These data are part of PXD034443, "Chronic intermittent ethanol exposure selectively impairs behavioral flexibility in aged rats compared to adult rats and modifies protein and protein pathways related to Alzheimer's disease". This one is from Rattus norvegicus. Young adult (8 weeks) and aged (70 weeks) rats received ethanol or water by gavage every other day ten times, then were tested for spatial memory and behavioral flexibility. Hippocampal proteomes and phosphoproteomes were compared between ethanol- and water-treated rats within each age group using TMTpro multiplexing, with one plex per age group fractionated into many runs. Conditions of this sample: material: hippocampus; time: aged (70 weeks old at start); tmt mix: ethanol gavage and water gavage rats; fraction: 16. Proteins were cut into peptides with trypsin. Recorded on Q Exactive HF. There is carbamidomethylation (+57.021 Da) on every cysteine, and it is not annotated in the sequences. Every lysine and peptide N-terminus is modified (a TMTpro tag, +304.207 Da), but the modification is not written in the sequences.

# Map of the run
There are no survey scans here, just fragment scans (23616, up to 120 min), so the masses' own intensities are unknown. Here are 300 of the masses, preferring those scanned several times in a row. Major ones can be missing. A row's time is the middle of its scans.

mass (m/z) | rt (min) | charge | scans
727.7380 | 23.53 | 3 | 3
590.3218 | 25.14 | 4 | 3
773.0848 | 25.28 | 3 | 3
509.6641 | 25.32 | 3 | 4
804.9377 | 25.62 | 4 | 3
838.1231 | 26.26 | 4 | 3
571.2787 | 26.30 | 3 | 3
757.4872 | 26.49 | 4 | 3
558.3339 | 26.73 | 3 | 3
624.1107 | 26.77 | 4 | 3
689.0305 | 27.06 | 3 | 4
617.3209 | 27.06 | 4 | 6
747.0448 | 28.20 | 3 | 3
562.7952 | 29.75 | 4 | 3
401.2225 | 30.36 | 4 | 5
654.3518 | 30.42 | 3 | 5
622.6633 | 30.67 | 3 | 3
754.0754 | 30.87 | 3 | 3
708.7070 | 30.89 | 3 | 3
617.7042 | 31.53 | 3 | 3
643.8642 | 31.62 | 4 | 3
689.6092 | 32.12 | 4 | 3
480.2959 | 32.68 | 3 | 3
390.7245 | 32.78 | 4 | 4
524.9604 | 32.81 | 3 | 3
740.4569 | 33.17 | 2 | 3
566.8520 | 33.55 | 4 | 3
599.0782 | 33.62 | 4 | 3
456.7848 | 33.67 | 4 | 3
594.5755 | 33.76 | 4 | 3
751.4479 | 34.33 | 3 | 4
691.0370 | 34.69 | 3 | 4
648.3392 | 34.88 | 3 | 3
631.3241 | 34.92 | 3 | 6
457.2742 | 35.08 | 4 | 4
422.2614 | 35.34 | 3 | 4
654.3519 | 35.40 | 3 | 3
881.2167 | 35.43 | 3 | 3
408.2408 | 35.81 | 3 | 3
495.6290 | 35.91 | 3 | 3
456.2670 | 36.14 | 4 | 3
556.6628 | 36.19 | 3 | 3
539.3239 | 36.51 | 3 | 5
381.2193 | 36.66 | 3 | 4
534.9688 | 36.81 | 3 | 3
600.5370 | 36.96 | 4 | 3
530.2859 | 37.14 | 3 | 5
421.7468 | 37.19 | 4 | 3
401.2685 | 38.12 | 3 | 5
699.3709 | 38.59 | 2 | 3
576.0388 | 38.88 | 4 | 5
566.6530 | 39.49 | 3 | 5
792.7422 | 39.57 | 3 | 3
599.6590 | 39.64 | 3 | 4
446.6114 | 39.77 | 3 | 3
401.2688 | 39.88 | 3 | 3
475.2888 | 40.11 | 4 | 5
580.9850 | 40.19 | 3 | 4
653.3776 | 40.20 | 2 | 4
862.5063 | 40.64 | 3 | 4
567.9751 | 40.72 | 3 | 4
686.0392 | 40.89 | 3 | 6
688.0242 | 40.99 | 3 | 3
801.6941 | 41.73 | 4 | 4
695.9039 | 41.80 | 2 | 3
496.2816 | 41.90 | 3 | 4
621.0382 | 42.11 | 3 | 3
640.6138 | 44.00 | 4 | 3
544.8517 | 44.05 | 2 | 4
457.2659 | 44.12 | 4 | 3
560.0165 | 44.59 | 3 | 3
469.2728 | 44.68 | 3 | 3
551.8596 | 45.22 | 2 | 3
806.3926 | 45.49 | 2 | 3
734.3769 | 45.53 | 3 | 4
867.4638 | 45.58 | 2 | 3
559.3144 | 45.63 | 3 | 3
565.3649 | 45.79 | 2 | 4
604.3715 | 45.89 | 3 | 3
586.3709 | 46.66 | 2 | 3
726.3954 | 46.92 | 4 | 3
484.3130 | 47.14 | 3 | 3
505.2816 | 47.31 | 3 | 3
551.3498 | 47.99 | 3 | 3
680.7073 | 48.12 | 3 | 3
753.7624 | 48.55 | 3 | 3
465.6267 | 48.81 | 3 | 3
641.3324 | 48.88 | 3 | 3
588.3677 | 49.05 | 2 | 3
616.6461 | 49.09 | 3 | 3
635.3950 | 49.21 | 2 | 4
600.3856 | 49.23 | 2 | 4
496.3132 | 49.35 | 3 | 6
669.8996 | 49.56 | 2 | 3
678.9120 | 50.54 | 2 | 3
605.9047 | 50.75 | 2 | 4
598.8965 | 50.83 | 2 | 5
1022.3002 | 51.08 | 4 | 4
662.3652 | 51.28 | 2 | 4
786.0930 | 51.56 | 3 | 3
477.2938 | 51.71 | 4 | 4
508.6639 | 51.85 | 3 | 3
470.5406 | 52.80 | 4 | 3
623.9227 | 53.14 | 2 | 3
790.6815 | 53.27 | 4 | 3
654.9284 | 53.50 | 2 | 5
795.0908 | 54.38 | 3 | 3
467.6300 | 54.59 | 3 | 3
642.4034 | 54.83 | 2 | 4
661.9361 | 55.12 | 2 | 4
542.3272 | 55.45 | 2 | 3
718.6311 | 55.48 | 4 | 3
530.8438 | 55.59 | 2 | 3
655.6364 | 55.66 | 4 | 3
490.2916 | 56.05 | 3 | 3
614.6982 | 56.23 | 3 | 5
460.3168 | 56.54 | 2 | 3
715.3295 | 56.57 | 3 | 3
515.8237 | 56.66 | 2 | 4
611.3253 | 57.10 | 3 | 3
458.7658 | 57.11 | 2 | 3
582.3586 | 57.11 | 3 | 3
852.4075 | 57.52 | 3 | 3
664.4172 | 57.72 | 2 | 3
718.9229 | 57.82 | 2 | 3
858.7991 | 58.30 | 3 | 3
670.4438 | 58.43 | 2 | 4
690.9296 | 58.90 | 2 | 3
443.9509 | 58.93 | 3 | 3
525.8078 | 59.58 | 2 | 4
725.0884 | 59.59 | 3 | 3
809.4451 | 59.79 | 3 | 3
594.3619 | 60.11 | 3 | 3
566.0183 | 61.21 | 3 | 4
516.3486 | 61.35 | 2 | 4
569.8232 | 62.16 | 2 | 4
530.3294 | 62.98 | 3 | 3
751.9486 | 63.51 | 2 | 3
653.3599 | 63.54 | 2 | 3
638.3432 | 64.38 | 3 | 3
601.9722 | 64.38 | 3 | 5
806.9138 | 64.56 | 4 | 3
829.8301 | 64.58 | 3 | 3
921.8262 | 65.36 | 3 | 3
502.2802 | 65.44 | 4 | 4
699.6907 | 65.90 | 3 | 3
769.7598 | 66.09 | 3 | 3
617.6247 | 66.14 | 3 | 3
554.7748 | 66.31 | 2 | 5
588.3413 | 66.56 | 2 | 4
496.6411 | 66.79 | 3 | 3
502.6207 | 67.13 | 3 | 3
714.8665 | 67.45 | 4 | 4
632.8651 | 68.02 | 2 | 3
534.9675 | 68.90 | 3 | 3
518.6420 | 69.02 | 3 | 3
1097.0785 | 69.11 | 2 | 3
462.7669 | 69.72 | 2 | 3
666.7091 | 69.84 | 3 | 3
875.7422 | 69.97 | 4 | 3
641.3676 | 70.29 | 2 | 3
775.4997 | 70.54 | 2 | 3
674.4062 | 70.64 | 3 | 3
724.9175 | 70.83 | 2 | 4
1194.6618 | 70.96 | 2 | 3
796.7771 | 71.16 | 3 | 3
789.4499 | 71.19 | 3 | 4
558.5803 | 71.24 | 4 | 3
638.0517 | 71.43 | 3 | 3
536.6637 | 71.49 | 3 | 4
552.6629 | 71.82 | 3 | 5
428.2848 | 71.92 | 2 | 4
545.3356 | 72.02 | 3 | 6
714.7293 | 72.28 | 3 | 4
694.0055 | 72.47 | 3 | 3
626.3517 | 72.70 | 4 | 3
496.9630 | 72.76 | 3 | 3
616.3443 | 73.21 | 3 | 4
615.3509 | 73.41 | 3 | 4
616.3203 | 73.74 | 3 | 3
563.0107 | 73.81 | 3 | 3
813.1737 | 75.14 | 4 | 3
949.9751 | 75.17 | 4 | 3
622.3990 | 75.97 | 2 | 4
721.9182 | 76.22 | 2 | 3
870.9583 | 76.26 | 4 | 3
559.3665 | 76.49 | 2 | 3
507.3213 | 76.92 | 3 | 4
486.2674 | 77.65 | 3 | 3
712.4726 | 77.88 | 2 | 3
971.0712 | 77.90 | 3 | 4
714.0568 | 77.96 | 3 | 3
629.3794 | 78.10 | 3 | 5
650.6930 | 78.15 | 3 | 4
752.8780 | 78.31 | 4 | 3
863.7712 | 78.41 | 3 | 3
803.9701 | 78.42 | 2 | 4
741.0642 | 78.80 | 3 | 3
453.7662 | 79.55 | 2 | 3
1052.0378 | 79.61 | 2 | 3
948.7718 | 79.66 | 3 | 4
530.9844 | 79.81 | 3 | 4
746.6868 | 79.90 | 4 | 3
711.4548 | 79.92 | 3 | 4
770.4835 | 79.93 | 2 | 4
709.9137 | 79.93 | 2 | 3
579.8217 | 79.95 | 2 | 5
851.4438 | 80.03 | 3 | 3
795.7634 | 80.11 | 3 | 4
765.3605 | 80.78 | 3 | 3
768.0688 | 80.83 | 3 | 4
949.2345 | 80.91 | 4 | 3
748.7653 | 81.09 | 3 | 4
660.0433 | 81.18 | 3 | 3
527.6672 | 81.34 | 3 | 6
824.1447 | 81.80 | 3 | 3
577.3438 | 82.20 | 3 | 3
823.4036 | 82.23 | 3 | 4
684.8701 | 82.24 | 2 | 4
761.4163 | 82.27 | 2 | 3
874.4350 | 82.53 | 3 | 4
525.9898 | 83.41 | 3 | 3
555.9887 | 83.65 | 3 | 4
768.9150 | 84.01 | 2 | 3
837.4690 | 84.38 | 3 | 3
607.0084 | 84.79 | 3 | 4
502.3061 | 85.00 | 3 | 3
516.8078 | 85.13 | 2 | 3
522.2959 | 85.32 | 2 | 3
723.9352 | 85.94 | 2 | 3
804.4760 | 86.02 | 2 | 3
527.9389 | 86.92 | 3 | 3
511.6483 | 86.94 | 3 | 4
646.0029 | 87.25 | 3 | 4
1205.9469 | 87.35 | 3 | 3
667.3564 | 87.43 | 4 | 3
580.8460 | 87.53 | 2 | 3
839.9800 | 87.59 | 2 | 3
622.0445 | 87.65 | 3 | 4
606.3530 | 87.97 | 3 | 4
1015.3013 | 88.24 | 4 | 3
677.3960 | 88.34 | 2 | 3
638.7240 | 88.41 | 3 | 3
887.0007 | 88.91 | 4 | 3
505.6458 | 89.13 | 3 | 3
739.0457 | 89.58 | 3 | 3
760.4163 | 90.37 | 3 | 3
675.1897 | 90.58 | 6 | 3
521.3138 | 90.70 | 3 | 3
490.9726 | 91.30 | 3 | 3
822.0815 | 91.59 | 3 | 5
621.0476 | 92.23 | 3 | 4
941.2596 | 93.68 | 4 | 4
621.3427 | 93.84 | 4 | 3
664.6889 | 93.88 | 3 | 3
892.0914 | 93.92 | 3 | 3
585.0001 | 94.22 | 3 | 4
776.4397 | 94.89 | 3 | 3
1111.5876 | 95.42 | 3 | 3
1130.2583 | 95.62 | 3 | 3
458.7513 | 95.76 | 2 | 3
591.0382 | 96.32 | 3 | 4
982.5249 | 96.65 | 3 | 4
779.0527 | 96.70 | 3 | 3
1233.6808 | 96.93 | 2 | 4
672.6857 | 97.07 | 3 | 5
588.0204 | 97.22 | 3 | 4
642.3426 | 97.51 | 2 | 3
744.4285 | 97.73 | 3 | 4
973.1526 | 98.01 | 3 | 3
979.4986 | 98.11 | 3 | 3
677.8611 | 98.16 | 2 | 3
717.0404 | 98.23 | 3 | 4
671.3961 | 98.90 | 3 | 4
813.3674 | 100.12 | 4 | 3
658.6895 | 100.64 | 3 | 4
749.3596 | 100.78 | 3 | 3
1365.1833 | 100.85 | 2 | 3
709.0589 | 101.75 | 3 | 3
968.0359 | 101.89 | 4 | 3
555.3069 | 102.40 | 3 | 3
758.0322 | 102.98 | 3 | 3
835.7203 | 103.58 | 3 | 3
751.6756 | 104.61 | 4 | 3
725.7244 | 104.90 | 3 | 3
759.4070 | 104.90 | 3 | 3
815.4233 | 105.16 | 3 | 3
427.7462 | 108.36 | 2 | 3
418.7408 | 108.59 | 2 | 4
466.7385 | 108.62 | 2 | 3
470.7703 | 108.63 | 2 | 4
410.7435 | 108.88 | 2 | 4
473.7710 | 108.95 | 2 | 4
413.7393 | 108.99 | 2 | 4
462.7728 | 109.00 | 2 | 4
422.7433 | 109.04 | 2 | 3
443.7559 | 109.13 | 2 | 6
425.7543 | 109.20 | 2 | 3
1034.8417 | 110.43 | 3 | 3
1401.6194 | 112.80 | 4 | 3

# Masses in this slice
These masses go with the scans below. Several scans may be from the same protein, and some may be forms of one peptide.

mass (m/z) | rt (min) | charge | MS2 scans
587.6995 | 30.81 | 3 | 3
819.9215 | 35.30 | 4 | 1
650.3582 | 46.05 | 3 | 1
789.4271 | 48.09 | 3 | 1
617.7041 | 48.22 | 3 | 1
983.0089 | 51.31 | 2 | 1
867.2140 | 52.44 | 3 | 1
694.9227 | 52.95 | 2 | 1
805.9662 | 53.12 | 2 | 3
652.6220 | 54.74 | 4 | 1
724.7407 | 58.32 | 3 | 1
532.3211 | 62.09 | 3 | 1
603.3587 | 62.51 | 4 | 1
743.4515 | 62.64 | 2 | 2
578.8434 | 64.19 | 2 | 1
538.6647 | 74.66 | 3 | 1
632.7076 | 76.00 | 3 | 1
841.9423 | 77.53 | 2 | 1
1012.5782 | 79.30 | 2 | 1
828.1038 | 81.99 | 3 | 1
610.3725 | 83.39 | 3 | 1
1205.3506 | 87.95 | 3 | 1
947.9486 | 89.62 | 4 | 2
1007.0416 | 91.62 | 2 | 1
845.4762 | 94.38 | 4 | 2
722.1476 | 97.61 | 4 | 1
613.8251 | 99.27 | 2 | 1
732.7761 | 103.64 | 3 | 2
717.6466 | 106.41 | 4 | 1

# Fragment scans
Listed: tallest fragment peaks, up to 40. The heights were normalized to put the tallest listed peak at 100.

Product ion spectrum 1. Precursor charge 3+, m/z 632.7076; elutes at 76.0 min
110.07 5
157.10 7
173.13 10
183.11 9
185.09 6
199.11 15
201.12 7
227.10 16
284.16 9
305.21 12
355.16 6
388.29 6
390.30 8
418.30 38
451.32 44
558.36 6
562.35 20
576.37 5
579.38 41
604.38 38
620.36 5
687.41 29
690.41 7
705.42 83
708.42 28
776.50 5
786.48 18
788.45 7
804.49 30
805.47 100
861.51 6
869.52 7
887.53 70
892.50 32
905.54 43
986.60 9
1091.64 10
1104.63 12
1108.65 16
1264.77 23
Matched peaks: internal SP-CO 157.10, internal TV-CO 173.13, internal TV-H2O 183.11, internal SP 185.09, internal PE-CO 199.11, internal TV 201.12, internal PE 227.10, internal VSP 284.16, tag ion 305.21, internal PEQ 355.16, a1+ 390.30, b1+ 418.30, y1+ 451.32, y2-NH3+ 562.35, y2+ 579.38, b2+ 604.38, b3-H2O+ 687.41, y3-H2O+ 690.41, b3+ 705.42, y3+ 708.42, a4+ 776.50, b4-H2O+ 786.48, y4-NH3+ 788.45, b4+ 804.49, y4+ 805.47, b5-H2O+ 887.53, y5+ 892.50, b5+ 905.54, b6-H2O+ 986.60, b7+ 1091.64
Call: IWTVTVSPEQK, 0.99
Protein: (Lyso)-N-acylphosphatidylethanolamine lipase (Abhd4, A0A8I6ADA8)

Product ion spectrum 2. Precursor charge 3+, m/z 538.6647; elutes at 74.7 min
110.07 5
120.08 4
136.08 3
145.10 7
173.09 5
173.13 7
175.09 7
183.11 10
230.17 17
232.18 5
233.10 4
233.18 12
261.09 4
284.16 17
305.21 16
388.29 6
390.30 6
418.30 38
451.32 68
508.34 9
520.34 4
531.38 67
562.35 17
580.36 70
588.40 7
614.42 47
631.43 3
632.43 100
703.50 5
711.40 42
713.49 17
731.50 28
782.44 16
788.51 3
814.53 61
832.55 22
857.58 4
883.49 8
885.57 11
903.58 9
Matched peaks: internal TA-CO 145.10, internal TA 173.09, internal ME-CO 233.10, internal ME 261.09, tag ion 305.21, a1+ 390.30, b1+ 418.30, y1+ 451.32, b2+ 531.38, y2-H2O+ 562.35, y2+ 580.36, b3-H2O+ 614.42, b3+ 632.43, a4+ 703.50, y3+ 711.40, b4-H2O+ 713.49, b4+ 731.50, y4+ 782.44, b5-H2O+ 814.53, b5+ 832.55, y5+ 883.49, b6-H2O+ 885.57, b6+ 903.58
Call: LITVTAMEK, 0.99
Protein: NPR2-like, GATOR1 complex subunit (Nprl2, A0A8I5Y165)

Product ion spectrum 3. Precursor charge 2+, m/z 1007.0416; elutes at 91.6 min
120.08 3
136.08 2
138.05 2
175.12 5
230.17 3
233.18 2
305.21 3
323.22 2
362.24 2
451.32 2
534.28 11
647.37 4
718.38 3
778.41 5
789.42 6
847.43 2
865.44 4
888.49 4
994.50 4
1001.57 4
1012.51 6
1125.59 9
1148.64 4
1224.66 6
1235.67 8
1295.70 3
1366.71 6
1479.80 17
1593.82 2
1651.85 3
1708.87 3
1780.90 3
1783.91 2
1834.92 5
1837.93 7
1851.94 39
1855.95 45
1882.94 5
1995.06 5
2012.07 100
Matched peaks: imm. F 120.08, y1+ 175.12, tag ion 305.21, b1+ 362.24, b3+ 534.28, b4+ 647.37, y6+ 718.38, b5+ 778.41, y7+ 789.42, b6-H2O+ 847.43, b6+ 865.44, y8+ 888.49, b7-H2O+ 994.50, y9+ 1001.57, b7+ 1012.51, b8+ 1125.59, y10+ 1148.64, b9+ 1224.66, y11+ 1235.67, b10+ 1295.70, y12+ 1366.71, y13+ 1479.80, b13-H2O+ 1593.82, y15+ 1651.85
Call: GGDLMSFLVASQTVQR, 0.99
Protein: Mitochondrial potassium channel ATP-binding subunit (Abcb8, Q5RKI8)

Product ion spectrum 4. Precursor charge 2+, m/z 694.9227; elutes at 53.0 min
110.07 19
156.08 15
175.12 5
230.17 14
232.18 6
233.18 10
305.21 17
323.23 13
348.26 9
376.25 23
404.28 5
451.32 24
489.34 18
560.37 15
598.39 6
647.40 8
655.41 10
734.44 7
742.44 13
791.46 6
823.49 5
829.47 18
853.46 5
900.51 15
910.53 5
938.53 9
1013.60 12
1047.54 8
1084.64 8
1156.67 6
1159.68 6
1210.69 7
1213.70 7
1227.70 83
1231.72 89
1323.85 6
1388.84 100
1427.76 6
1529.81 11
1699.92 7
Matched peaks: tag ion 305.21, a1+ 348.26, b1+ 376.25, y1+ 451.32, b2+ 489.34, b3+ 560.37, y2+ 598.39, b4+ 647.40, y3+ 655.41, b5+ 734.44, y4+ 742.44, b6+ 791.46, y5+ 829.47, y6+ 900.51, a7+ 910.53, b7+ 938.53, y7+ 1013.60, precursor+ 1388.84
Call: ALASSGFK, 0.99
Protein: Interferon regulatory factor 2 binding protein 1 (Irf2bp1, D4AAZ8)

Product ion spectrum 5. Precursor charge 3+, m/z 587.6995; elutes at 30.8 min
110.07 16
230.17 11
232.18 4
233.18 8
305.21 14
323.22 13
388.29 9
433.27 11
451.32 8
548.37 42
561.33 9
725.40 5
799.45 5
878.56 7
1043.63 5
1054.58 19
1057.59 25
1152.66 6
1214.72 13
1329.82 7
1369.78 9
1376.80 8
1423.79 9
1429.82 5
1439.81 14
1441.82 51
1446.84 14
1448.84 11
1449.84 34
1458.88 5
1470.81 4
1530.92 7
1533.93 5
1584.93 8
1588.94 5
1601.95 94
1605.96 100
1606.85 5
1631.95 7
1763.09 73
Matched peaks: tag ion 305.21, b1+ 433.27, y1+ 451.32, y2+ 548.37, b2+ 561.33
Call: QQYGKPK, 0.90
Protein: Voltage-dependent L-type calcium channel subunit alpha-1C (Cacna1c, P22002)

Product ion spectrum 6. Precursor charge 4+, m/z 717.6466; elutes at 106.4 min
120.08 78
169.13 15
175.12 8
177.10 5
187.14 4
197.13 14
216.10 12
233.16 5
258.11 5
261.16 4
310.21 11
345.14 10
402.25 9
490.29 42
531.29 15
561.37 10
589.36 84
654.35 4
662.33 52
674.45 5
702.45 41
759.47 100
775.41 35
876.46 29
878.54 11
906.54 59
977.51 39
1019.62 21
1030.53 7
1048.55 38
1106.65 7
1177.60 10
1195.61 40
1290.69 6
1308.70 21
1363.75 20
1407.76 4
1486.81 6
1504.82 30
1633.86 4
Matched peaks: imm. F 120.08, internal PV-CO 169.13, y1+ 175.12, internal PV 197.13, internal SQ 216.10, internal FI-CO 233.16, internal QE 258.11, internal FI 261.16, internal PVL 310.21, internal SQE 345.14, y3+ 402.25, b2+ 490.29, y4+ 531.29, a3+ 561.37, b3+ 589.36, y5+ 662.33, a4+ 674.45, b4+ 702.45, b5+ 759.47, y6+ 775.41, y7+ 876.46, a6+ 878.54, b6+ 906.54, y8+ 977.51, b7+ 1019.62, y9-H2O+ 1030.53, y9+ 1048.55, b8+ 1106.65, y10-H2O+ 1177.60, y10+ 1195.61, y11-H2O+ 1290.69, y11+ 1308.70, b10+ 1363.75, y12+ 1407.76, y13-H2O+ 1486.81, y13+ 1504.82, y14+ 1633.86
Call: GQVIGFISQEPVLFATTIMENIR, 0.99
Protein: Mitochondrial potassium channel ATP-binding subunit (Abcb8, Q5RKI8)

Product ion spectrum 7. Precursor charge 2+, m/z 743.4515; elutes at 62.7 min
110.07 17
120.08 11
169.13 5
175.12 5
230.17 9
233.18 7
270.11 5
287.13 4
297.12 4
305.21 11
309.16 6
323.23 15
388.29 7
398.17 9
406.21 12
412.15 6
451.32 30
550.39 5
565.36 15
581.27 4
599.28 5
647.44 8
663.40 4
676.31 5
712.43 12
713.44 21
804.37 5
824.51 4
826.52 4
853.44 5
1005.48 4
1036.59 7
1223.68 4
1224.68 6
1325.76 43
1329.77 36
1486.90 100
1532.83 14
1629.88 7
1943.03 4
Matched peaks: tag ion 305.21, y1+ 451.32, y2+ 550.39, b4+ 663.40
Call: GTSLLCVK, 0.90
Protein: Endosialin (Cd248, A6HZ21)

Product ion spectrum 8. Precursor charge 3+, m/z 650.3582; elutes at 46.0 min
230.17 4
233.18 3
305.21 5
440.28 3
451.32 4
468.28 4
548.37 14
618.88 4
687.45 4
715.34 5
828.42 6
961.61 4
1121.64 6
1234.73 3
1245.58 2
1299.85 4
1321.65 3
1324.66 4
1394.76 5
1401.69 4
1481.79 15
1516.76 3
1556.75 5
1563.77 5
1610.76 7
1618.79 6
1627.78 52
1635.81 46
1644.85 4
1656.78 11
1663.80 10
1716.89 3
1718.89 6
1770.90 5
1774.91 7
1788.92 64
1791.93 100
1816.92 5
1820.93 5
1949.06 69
Matched peaks: tag ion 305.21, a1+ 440.28, y1+ 451.32, b1+ 468.28, y2+ 548.37, y3-NH3+ 687.45, b3+ 715.34, b4+ 828.42, y6+ 961.61, y7+ 1121.64, y8+ 1234.73, b8+ 1245.58, y9+ 1394.76, b9+ 1401.69, y10+ 1481.79, precursor+ 1949.06
Call: YSCLCSAVRPK, 0.99
Protein: E3 ubiquitin-protein ligase TRIM32 (Trim32, Q66H79)

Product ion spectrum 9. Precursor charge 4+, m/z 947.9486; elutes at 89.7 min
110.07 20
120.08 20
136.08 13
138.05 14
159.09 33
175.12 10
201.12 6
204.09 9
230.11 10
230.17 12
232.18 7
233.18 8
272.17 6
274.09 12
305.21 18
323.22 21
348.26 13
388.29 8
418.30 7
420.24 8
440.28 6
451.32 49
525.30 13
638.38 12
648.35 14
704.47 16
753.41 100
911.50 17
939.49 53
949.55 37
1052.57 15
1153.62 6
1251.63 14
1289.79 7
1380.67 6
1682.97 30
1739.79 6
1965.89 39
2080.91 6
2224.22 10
Matched peaks: imm. Y 136.08, imm. W 159.09, y1+ 175.12, internal TQ 230.11, y2+ 272.17, tag ion 305.21, b2+ 525.30, b3+ 638.38, y3+ 704.47, b4+ 753.41, a5+ 911.50, b5+ 939.49, b6+ 1052.57, b7+ 1153.62, y8+ 1251.63, y9+ 1380.67
Call: GYLDWITQAEDIDPENEDEGMDEDKPR, 0.90
Protein: Voltage-dependent L-type calcium channel subunit alpha-1C (Cacna1c, P22002)

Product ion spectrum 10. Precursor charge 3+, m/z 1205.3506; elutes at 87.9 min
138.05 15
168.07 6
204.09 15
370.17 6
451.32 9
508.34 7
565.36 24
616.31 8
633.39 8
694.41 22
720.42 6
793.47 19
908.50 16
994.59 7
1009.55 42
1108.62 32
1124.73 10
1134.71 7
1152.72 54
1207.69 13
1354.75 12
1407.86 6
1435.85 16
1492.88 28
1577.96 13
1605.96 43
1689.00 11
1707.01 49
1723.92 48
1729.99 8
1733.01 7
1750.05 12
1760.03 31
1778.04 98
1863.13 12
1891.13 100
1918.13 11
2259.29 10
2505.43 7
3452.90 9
Matched peaks: internal PSGQ 370.17, y1+ 451.32, y2+ 508.34, y3+ 565.36, internal PSGQFV 616.31, b3+ 633.39, y4+ 694.41, b4+ 720.42, y5+ 793.47, y6+ 908.50, b13++ 994.59, y7+ 1009.55, y8+ 1108.62, a5+ 1124.73, b5-H2O+ 1134.71, b5+ 1152.72, y9+ 1207.69, y10+ 1354.75, a7+ 1407.86, b7+ 1435.85, b8+ 1492.88, a9+ 1577.96, b9+ 1605.96, b10-H2O+ 1689.00, b10+ 1707.01, y14+ 1723.92, a11+ 1750.05, b11-H2O+ 1760.03, b11+ 1778.04, a12+ 1863.13, b12+ 1891.13
Call: SQLSKPWGITALPSGQFVVTDVEGGK, 0.99
Protein: E3 ubiquitin-protein ligase TRIM32 (Trim32, Q66H79)

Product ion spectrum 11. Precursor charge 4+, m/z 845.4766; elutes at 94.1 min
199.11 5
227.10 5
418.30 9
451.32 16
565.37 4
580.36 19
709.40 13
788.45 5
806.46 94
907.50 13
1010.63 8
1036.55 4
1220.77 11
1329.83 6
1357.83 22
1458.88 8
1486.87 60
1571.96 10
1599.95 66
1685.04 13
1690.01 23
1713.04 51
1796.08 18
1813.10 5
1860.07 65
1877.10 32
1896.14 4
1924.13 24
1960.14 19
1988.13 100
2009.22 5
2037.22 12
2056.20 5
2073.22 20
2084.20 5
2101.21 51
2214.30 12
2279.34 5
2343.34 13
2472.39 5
Matched peaks: internal TP 199.11, internal PE 227.10, b1+ 418.30, y1+ 451.32, y2+ 580.36, y3+ 709.40, y4-H2O+ 788.45, y4+ 806.46, y5+ 907.50, b3+ 1010.63, y6+ 1036.55, b5+ 1220.77, a6+ 1329.83, b6+ 1357.83, a7+ 1458.88, b7+ 1486.87, a8+ 1571.96, b8+ 1599.95, a9+ 1685.04, b9+ 1713.04, b10-CH4SO+ 1796.08, b10+ 1860.07, b11-CH4SO+ 1924.13, a11+ 1960.14, b11+ 1988.13, b12-CH4SO+ 2037.22, a12+ 2073.22, b12-NH3+ 2084.20, b12+ 2101.21, b13+ 2214.30, b14-CH4SO+ 2279.34, b14+ 2343.34, b15+ 2472.39
Call: ICKPLHELIM[+15.9949]QLLEETPEEK, 0.99
Protein: Platelet-activating factor acetylhydrolase IB subunit alpha2 (Pafah1b2, O35264)

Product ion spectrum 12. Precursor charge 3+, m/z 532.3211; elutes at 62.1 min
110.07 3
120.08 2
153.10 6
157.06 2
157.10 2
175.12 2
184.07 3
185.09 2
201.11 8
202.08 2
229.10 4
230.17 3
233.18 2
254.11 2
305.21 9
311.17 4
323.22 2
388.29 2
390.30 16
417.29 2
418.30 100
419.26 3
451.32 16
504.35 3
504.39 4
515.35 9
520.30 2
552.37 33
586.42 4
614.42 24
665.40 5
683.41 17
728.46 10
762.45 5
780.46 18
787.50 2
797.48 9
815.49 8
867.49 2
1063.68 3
Matched peaks: internal SP-CO 157.10, internal NS-H2O 184.07, internal SP 185.09, internal PM-CO 201.11, internal NS 202.08, internal PM 229.10, tag ion 305.21, internal PVN 311.17, a1+ 390.30, b1+ 418.30, y1+ 451.32, b2+ 515.35, y2+ 552.37, a3+ 586.42, b3+ 614.42, y3-H2O+ 665.40, y3+ 683.41, b4+ 728.46, y4-H2O+ 762.45, y4+ 780.46, a5+ 787.50, b5-H2O+ 797.48, b5+ 815.49, y5+ 867.49
Call: LPVNSPMTK, 0.99
Protein: Chromogranin-A (Chga, P10354)

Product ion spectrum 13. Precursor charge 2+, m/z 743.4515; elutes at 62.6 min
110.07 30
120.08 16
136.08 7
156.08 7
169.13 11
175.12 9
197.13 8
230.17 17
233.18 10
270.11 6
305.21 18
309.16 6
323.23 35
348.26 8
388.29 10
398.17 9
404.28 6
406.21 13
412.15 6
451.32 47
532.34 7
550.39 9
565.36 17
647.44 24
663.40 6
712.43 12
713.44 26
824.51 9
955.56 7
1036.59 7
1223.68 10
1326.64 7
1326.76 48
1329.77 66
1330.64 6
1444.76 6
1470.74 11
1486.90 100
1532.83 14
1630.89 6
The same precursor as scan 7 and at about the same time. Shared peaks include that scan's b4+, y1+ and y2+.
Matched peaks: tag ion 305.21, y1+ 451.32, y2+ 550.39, b4+ 663.40
Call: GTSLLCVK, 0.80
Protein: Endosialin (Cd248, A6HZ21), if the peptide is right

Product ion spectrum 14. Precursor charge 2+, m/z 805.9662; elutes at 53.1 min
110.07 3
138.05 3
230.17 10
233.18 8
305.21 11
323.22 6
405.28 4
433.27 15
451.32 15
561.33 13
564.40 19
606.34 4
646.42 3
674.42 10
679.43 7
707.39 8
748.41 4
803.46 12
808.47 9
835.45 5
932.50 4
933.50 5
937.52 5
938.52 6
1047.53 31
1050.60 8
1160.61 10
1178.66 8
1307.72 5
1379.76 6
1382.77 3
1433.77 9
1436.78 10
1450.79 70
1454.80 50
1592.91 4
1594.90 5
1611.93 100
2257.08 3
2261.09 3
Matched peaks: tag ion 305.21, a1+ 405.28, b1+ 433.27, y1+ 451.32, b2+ 561.33, y2+ 564.40, a3+ 646.42, b3+ 674.42, y3+ 679.43, b4+ 803.46, y4+ 808.47, b5+ 932.50, b5+ 13C 933.50, y5+ 937.52, b6+ 1047.53, y6+ 1050.60, b7+ 1160.61, y7+ 1178.66
Call: QQLEEDLK, 0.99
Protein: Voltage-dependent L-type calcium channel subunit alpha-1C (Cacna1c, P22002) (or a close relative)

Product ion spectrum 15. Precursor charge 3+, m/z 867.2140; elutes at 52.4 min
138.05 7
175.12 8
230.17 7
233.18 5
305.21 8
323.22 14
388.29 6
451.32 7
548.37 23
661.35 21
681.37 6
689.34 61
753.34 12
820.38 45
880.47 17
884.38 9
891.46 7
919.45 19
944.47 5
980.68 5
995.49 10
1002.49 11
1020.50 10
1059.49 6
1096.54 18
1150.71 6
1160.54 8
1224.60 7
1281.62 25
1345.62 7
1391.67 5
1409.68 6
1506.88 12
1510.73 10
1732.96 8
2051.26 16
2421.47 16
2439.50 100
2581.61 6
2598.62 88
Matched peaks: tag ion 305.21, y1+ 451.32, y2+ 548.37, y3+ 980.68, b5+ 1150.71, b8+ 1506.88
Call: LKNGELENIKPK, 0.90
Protein: Platelet-activating factor acetylhydrolase IB subunit alpha2 (Pafah1b2, O35264)

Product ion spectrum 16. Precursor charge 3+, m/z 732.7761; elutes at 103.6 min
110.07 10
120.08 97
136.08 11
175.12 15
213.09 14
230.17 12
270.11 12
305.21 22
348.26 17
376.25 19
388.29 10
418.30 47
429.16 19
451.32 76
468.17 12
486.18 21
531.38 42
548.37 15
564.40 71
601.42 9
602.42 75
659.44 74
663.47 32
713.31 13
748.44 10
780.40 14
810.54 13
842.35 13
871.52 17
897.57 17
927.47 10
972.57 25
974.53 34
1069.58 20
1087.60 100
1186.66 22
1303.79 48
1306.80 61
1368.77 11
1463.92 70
Matched peaks: imm. F 120.08, internal PD 213.09, internal GPD 270.11, tag ion 305.21, b1+ 418.30, internal PDTD 429.16, y1+ 451.32, b2+ 531.38, y2+ 564.40, b3+ 602.42, b4+ 659.44, y3+ 663.47, y4+ 810.54, b6+ 871.52, y5+ 897.57, b7+ 972.57, b8-H2O+ 1069.58, b8+ 1087.60, b9+ 1186.66, b11-H2O+ 1368.77
Call: LLAGPDTDVLSFVLK, 0.99
Protein: Ras association domain-containing protein 5 (Rassf5, O35141)

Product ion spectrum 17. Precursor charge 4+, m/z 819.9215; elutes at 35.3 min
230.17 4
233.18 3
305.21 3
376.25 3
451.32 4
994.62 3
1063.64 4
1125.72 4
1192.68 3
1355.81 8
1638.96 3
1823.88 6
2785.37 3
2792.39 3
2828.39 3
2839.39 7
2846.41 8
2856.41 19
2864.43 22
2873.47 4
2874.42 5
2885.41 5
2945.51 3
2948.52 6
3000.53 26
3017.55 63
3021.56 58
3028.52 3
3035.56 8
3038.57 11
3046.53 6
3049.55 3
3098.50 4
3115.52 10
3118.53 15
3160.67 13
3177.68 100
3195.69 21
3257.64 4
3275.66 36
Matched peaks: tag ion 305.21, b1+ 376.25, y1+ 451.32, b4+ 994.62, b5-H3PO4+ 1063.64, y4+ 1125.72, b6-H3PO4+ 1192.68, y6+ 1355.81, b11-H3PO4+ 1823.88
Call: AGKES[+79.9663]EEEEEDTEQNKK, 0.85
Protein: Nucleolar and coiled-body phosphoprotein 1 (Nolc1, P41777)

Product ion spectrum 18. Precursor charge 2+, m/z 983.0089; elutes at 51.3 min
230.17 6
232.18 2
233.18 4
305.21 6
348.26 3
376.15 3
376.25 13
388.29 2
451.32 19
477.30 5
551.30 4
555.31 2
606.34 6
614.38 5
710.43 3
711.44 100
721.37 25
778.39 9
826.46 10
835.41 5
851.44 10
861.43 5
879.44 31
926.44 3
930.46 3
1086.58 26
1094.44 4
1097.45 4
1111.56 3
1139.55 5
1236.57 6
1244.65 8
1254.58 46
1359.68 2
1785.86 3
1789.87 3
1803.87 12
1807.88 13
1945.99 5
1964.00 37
Matched peaks: tag ion 305.21, a1+ 348.26, internal PYD 376.15, b1+ 376.25, y1+ 451.32, b2+ 477.30, b3+ 606.34, y2+ 614.38, y3+ 711.44, b4+ 721.37, b5+ 778.39, y4+ 826.46, a6+ 851.44, b6-H2O+ 861.43, b6+ 879.44, y6+ 1086.58, a8+ 1111.56, b8+ 1139.55, b9-H2O+ 1236.57, y8+ 1244.65, b9+ 1254.58, y9+ 1359.68
Call: ATEDGTPYDPYK, 0.99
Protein: Oxysterol-binding protein (Osbp, D4A9D8)

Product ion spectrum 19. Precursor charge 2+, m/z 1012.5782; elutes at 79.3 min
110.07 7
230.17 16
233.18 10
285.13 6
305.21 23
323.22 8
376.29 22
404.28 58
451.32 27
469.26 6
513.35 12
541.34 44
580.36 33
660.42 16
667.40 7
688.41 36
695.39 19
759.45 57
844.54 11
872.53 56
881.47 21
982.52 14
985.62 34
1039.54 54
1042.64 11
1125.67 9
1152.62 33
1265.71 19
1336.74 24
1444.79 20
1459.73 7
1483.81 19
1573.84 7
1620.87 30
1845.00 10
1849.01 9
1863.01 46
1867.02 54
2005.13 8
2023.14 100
Matched peaks: imm. H 110.07, internal HF 285.13, tag ion 305.21, a1+ 376.29, b1+ 404.28, y1+ 451.32, internal HFAL 469.26, a2+ 513.35, b2+ 541.34, y2+ 580.36, a3+ 660.42, b3+ 688.41, y3+ 695.39, b4+ 759.45, a5+ 844.54, b5+ 872.53, y4+ 881.47, y5+ 982.52, b6+ 985.62, y6+ 1039.54, b7+ 1042.64, b8-H2O+ 1125.67, y7+ 1152.62, y8+ 1265.71, y9+ 1336.74, b10+ 1444.79, y10+ 1483.81, b11+ 1573.84, y11+ 1620.87
Call: VHFALLGTWDEK, 0.99
Protein: Oxysterol-binding protein (Osbp, D4A9D8)

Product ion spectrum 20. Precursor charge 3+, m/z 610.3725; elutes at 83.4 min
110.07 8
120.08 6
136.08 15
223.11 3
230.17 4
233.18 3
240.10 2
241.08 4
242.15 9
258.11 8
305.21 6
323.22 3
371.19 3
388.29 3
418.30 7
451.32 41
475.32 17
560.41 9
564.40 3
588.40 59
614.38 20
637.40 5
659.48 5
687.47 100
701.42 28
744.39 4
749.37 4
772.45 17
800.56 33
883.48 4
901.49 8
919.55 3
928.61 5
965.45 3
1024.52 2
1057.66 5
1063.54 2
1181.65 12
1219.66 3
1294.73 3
Matched peaks: imm. Y 136.08, internal QE-H2O 240.10, internal LQ 242.15, internal QE 258.11, tag ion 305.21, internal LQE 371.19, b1+ 418.30, y1+ 451.32, b2+ 475.32, a3+ 560.41, b3+ 588.40, y2+ 614.38, a4+ 659.48, b4+ 687.47, y3+ 701.42, y4+ 772.45, b5+ 800.56, y5-H2O+ 883.48, y5+ 901.49, b6+ 928.61, b7+ 1057.66
Call: LGIVLQEASYK, 0.99
Protein: Coronin (Coro2a, A0A0G2QC56)

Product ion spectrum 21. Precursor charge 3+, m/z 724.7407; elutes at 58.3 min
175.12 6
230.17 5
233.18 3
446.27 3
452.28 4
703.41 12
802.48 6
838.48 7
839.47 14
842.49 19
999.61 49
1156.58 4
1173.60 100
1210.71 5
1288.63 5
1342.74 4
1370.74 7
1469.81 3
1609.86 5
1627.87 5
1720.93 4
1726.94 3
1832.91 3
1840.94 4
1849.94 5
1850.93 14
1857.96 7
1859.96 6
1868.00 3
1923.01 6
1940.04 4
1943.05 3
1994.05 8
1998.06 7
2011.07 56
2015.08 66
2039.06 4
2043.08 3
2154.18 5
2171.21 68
Matched peaks: y1+ 175.12, y4+ 446.27, b1+ 452.28, y7+ 703.41, y8+ 802.48, b3+ 999.61, y11-NH3+ 1156.58, y11+ 1173.60, b5+ 1210.71, y12+ 1288.63, a6+ 1342.74, b6+ 1370.74, b7+ 1469.81, b9-H2O+ 1609.86, b9+ 1627.87, y13+ 1720.93, b10+ 1726.94
Call: FKDPNCVGTVLASR, 0.99
Protein: DAZ-associated protein 1 (Dazap1, A0A8J8XF56)

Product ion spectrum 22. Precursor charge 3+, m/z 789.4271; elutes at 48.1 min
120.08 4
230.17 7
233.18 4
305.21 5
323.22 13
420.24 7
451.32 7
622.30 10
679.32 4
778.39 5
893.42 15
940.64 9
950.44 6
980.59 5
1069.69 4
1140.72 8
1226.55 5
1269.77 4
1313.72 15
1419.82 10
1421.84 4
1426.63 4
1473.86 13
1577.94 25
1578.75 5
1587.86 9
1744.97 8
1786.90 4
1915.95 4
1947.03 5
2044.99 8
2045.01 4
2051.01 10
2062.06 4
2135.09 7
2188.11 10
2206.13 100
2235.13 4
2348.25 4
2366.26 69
Matched peaks: imm. F 120.08, tag ion 305.21, b1+ 420.24, y1+ 451.32, b3+ 622.30, b4+ 679.32, b5+ 778.39, b6+ 893.42, y3+ 940.64, b7+ 950.44, y4+ 1069.69, y5+ 1140.72, b9+ 1226.55, y6+ 1269.77, b11+ 1426.63, y8+ 1473.86, y11+ 1744.97, b13+ 1915.95, y13+ 1947.03, precursor+ 2366.26
Call: DSDGVDGFEAEGKK, 0.99
Protein: Zinc finger RNA-binding protein (Zfr, Q562A2)

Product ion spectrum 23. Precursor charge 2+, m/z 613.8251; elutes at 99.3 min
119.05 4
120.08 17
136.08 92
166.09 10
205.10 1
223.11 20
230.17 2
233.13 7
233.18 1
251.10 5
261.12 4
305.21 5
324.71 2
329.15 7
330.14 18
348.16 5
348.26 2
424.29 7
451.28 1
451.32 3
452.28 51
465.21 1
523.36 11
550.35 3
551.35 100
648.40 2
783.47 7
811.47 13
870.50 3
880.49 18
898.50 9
Matched peaks: imm. F 120.08, imm. Y 136.08, y1+ 166.09, internal YS-CO 223.11, internal PY-CO 233.13, internal YS 251.10, internal PY 261.12, tag ion 305.21, y2+ 329.15, internal PYS-H2O 330.14, internal PYS 348.16, a1+ 424.29, b1+ 452.28, a2+ 523.36, b2+ 551.35, b3+ 648.40, a4+ 783.47, b4+ 811.47, a5+ 870.50, b5-H2O+ 880.49, b5+ 898.50
Call: FVPYSYF, 0.99
Protein: Oxysterol-binding protein (Osbp, D4A9D8)

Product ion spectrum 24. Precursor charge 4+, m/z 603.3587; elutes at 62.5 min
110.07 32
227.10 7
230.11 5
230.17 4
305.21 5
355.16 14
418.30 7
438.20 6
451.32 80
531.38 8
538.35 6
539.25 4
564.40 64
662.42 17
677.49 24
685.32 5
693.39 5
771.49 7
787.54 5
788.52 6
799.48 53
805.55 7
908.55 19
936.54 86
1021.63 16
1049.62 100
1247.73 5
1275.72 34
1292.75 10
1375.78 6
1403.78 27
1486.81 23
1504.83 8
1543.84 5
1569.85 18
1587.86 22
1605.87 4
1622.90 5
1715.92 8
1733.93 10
Matched peaks: imm. H 110.07, internal PE 227.10, internal QT 230.11, tag ion 305.21, internal PEQ 355.16, b1+ 418.30, y1+ 451.32, b2+ 531.38, y2+ 564.40, b3+ 662.42, y3+ 677.49, internal PEQTTQ 685.32, b9-H2O++ 693.39, a4+ 771.49, y4-H2O+ 787.54, y4-NH3+ 788.52, b4+ 799.48, y4+ 805.55, a5+ 908.55, b5+ 936.54, a6+ 1021.63, b6+ 1049.62, y8-NH3+ 1247.73, b8+ 1275.72, a9+ 1375.78, b9+ 1403.78, b10-H2O+ 1486.81, b10+ 1504.83, b11-H2O+ 1587.86, b11+ 1605.87, b12-H2O+ 1715.92, b12+ 1733.93
Call: ILMHHIPEQTTQLLK, 0.99
Protein: Vacuolar protein sorting-associated protein 11 homolog (Vps11, D3ZTB4)

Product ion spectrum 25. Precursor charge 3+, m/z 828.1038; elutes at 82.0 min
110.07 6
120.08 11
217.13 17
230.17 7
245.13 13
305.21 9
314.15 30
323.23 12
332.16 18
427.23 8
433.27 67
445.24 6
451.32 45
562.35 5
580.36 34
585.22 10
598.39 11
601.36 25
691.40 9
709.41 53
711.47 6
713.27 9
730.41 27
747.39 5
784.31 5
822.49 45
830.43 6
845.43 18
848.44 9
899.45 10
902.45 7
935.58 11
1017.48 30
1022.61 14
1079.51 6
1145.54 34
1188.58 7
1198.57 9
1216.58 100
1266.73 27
Matched peaks: imm. F 120.08, internal PF-CO 217.13, internal PF 245.13, tag ion 305.21, internal PFS-H2O 314.15, internal PFS 332.16, b1+ 433.27, internal PFSL 445.24, y1+ 451.32, y2-H2O+ 562.35, y2+ 580.36, internal PAEDGD 585.22, b3+ 601.36, y3-H2O+ 691.40, y3+ 709.41, b4+ 730.41, y4+ 822.49, b5+ 845.43, b6+ 902.45, y5+ 935.58, b7+ 1017.48, y6+ 1022.61, b8+ 1145.54, a9+ 1188.58, b9-H2O+ 1198.57, b9+ 1216.58, y8+ 1266.73
Call: QPAEDGDQAPFSLLEEK, 0.99
Protein: Coronin (Coro2a, A0A0G2QC56)

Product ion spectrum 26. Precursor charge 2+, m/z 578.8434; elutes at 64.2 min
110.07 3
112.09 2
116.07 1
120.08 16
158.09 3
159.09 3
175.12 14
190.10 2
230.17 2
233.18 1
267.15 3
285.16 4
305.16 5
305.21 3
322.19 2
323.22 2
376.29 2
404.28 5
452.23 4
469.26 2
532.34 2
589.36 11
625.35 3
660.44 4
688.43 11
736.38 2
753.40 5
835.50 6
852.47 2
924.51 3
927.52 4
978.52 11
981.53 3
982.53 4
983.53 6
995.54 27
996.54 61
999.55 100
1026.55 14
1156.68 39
Matched peaks: imm. R-NH3 112.09, imm. F 120.08, y1-NH3+ 158.09, y1+ 175.12, internal QGV 285.16, y2-NH3+ 305.16, tag ion 305.21, y2+ 322.19, a1+ 376.29, b1+ 404.28, y3-NH3+ 452.23, y3+ 469.26, b2+ 532.34, b3+ 589.36, y5+ 625.35, a4+ 660.44, b4+ 688.43, y6-NH3+ 736.38, y6+ 753.40, b5+ 835.50, precursor+ 1156.68
Call: VQGVFFR, 0.99
Protein: acylphosphatase (Acyp1, A0A0G2K899)

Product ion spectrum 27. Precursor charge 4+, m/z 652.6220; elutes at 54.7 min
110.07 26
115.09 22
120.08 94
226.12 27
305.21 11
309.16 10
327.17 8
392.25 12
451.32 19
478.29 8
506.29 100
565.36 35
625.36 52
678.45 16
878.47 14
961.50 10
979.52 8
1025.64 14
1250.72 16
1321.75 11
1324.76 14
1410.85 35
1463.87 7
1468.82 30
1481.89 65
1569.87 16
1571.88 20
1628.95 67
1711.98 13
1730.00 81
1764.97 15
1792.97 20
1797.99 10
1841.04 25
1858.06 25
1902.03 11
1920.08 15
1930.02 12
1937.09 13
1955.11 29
Matched peaks: imm. H 110.07, imm. F 120.08, internal PQ 226.12, tag ion 305.21, internal PQT-H2O 309.16, internal PQT 327.17, b1+ 392.25, y1+ 451.32, a2+ 478.29, b2+ 506.29, y2+ 565.36, a3+ 625.36, y3+ 678.45, b5+ 878.47, b6-H2O+ 961.50, b6+ 979.52, y6+ 1025.64, y9+ 1410.85, y10-H2O+ 1463.87, y10+ 1481.89, y11+ 1628.95, y12-H2O+ 1711.98, y12+ 1730.00, a13+ 1764.97, b13+ 1792.97, y13-NH3+ 1841.04, y13+ 1858.06, a14+ 1902.03, b14+ 1930.02, y14-H2O+ 1937.09, y14+ 1955.11
Call: SNFPQTFATQRPLHINK, 0.99
Protein: Voltage-dependent L-type calcium channel subunit alpha-1C (Cacna1c, P22002)

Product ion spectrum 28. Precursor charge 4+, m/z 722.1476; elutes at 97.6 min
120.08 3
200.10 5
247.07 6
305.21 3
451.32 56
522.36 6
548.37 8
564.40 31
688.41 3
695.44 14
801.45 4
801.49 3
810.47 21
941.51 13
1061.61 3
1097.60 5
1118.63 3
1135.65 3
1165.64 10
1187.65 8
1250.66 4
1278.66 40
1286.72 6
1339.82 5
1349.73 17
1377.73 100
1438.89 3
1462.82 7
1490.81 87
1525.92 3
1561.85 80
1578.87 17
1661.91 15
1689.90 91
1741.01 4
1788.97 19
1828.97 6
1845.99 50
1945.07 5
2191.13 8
Matched peaks: imm. F 120.08, internal AQ 200.10, internal MD 247.07, tag ion 305.21, y1+ 451.32, y2+ 564.40, y3+ 695.44, b4+ 801.45, y4+ 810.47, y5+ 941.51, b6+ 1061.61, y7+ 1097.60, b7+ 1118.63, a8+ 1250.66, b8+ 1278.66, a9+ 1349.73, b9+ 1377.73, a10+ 1462.82, b10+ 1490.81, b11+ 1561.85, a12+ 1661.91, b12+ 1689.90, b13+ 1788.97, b14-NH3+ 1828.97, b14+ 1845.99, b15+ 1945.07, b17+ 2191.13
Call: QRPDLFGCVIAQVGVMDMLK, 0.99
Protein: Prolyl endopeptidase (Prep, O70196)

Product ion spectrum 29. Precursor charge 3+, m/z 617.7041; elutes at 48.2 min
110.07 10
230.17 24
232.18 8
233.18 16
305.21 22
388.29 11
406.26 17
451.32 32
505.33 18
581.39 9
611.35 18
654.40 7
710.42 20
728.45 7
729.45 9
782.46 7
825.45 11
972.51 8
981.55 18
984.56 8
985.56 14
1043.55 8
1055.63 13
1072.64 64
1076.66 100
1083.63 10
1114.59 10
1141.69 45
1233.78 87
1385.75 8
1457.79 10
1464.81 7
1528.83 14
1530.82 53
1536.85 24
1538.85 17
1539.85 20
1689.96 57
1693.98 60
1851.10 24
Matched peaks: tag ion 305.21, y1+ 451.32, y2+ 611.35, y3+ 710.42, y4+ 825.45, y5+ 972.51, y6+ 1043.55, y7+ 1114.59, b5+ 1141.69, precursor+ 1851.10
Call: KAAFDVCK, 0.99
Protein: Neuronal pentraxin receptor (Nptxr, O35764)

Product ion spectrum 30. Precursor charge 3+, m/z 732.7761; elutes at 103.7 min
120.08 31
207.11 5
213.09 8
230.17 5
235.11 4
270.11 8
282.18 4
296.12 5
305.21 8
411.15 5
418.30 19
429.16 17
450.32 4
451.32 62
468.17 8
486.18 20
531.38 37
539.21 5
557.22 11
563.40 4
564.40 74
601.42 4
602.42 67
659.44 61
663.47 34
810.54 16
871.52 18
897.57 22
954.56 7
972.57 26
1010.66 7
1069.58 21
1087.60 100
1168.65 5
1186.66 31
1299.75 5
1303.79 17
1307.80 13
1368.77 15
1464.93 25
The same precursor as scan 16 and at about the same time. Recurring here: scan 16's b7+, b8+, b9+, y1+, y2+, y3+, y4+ and y5+.
Matched peaks: imm. F 120.08, internal SF-CO 207.11, internal PD 213.09, internal SF 235.11, internal GPD 270.11, tag ion 305.21, b1+ 418.30, internal PDTD 429.16, y1+ 451.32, b2+ 531.38, y2+ 564.40, b3+ 602.42, b4+ 659.44, y3+ 663.47, y4+ 810.54, b6+ 871.52, y5+ 897.57, b7-H2O+ 954.56, b7+ 972.57, y6+ 1010.66, b8-H2O+ 1069.58, b8+ 1087.60, b9-H2O+ 1168.65, b9+ 1186.66, b10+ 1299.75, b11-H2O+ 1368.77
Call: LLAGPDTDVLSFVLK, 0.99
Protein: Ras association domain-containing protein 5 (Rassf5, O35141)

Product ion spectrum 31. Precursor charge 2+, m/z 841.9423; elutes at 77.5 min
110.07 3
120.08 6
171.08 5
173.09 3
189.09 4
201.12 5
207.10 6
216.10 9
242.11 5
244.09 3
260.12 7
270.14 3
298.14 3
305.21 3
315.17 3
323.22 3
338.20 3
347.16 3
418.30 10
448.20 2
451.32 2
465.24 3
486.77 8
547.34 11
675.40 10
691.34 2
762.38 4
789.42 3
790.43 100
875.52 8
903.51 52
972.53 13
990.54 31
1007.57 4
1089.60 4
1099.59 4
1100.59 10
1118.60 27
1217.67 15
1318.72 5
Matched peaks: internal AT 173.09, y2-H2O+ 189.09, internal IS 201.12, y2+ 207.10, internal SQ 216.10, internal QD 244.09, y3-H2O+ 260.12, tag ion 305.21, internal SQV 315.17, y4-H2O+ 347.16, b1+ 418.30, y5-H2O+ 448.20, b2+ 547.34, b3+ 675.40, b4+ 790.43, a5+ 875.52, b5+ 903.51, b6-H2O+ 972.53, b6+ 990.54, b7-H2O+ 1100.59, b7+ 1118.60, b8+ 1217.67, b9+ 1318.72
Call: LEQDISQVTSATS, 0.99
Protein: UPF0449 protein C19orf25 homolog (Q6AY72)

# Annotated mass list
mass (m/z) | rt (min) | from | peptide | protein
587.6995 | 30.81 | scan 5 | QQYGKPK | Cacna1c
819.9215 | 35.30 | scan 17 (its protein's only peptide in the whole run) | AGKES[+79.9663]EEEEEDTEQNKK | Nolc1 (rests on one peptide)
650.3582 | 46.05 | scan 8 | YSCLCSAVRPK | Trim32
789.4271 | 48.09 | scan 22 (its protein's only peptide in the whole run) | DSDGVDGFEAEGKK | Zfr (rests on one peptide)
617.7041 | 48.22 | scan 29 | KAAFDVCK | Nptxr
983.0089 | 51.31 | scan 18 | ATEDGTPYDPYK | Osbp
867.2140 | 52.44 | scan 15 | LKNGELENIKPK | Pafah1b2
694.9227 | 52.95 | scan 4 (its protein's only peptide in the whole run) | ALASSGFK | Irf2bp1 (rests on one peptide)
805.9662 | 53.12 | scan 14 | QQLEEDLK | Cacna1c (or a close relative)
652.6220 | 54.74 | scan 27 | SNFPQTFATQRPLHINK | Cacna1c
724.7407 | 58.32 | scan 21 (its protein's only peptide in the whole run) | FKDPNCVGTVLASR | Dazap1 (rests on one peptide)
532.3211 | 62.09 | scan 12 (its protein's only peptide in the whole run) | LPVNSPMTK | Chga (rests on one peptide)
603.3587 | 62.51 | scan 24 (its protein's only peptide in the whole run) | ILMHHIPEQTTQLLK | Vps11 (rests on one peptide)
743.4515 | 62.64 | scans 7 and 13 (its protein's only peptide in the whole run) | GTSLLCVK | Cd248 (rests on one peptide)
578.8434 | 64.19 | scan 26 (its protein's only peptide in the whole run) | VQGVFFR | Acyp1 (rests on one peptide)
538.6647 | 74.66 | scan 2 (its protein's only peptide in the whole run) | LITVTAMEK | Nprl2 (rests on one peptide)
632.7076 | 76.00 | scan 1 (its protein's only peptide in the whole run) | IWTVTVSPEQK | Abhd4 (rests on one peptide)
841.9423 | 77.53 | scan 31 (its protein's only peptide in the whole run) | LEQDISQVTSATS | UPF0449 protein C19orf25 homolog (Q6AY72) (rests on one peptide)
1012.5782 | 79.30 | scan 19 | VHFALLGTWDEK | Osbp
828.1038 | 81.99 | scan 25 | QPAEDGDQAPFSLLEEK | Coro2a
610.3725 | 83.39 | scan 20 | LGIVLQEASYK | Coro2a
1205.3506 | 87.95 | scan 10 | SQLSKPWGITALPSGQFVVTDVEGGK | Trim32
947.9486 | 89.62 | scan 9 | GYLDWITQAEDIDPENEDEGMDEDKPR | Cacna1c
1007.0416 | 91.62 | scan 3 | GGDLMSFLVASQTVQR | Abcb8
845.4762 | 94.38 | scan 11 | ICKPLHELIM[+15.9949]QLLEETPEEK | Pafah1b2
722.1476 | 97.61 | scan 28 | QRPDLFGCVIAQVGVMDMLK | Prep
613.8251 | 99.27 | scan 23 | FVPYSYF | Osbp
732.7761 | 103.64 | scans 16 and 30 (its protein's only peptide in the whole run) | LLAGPDTDVLSFVLK | Rassf5 (rests on one peptide)
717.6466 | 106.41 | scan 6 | GQVIGFISQEPVLFATTIMENIR | Abcb8

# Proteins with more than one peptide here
- Scans 3 and 6: 2 peptides of Mitochondrial potassium channel ATP-binding subunit (Abcb8, Q5RKI8). These scans cover residues 390-405 and 530-552 of its 714 residues.
- Scans 5, 9, 14 and 27: 4 peptides of Voltage-dependent L-type calcium channel subunit alpha-1C (Cacna1c, P22002). These scans cover residues 114-120, 458-492 and 1745-1761 of its 2169 residues. 1 of the peptides could also come from a close relative.
- Scans 8 and 10: 2 peptides of E3 ubiquitin-protein ligase TRIM32 (Trim32, Q66H79). These scans cover residues 469-494 and 509-519 of its 655 residues.
- Scans 11 and 15: 2 peptides of Platelet-activating factor acetylhydrolase IB subunit alpha2 (Pafah1b2, O35264). These scans cover residues 85-96 and 205-224 of its 229 residues.
- Scans 18, 19 and 23: 3 peptides of Oxysterol-binding protein (Osbp, D4A9D8). These scans cover residues 611-617, 636-647 and 755-766 of its 805 residues.
- Scans 20 and 25: 2 peptides of Coronin (Coro2a, A0A0G2QC56). These scans cover residues 230-240 and 451-467 of its 543 residues.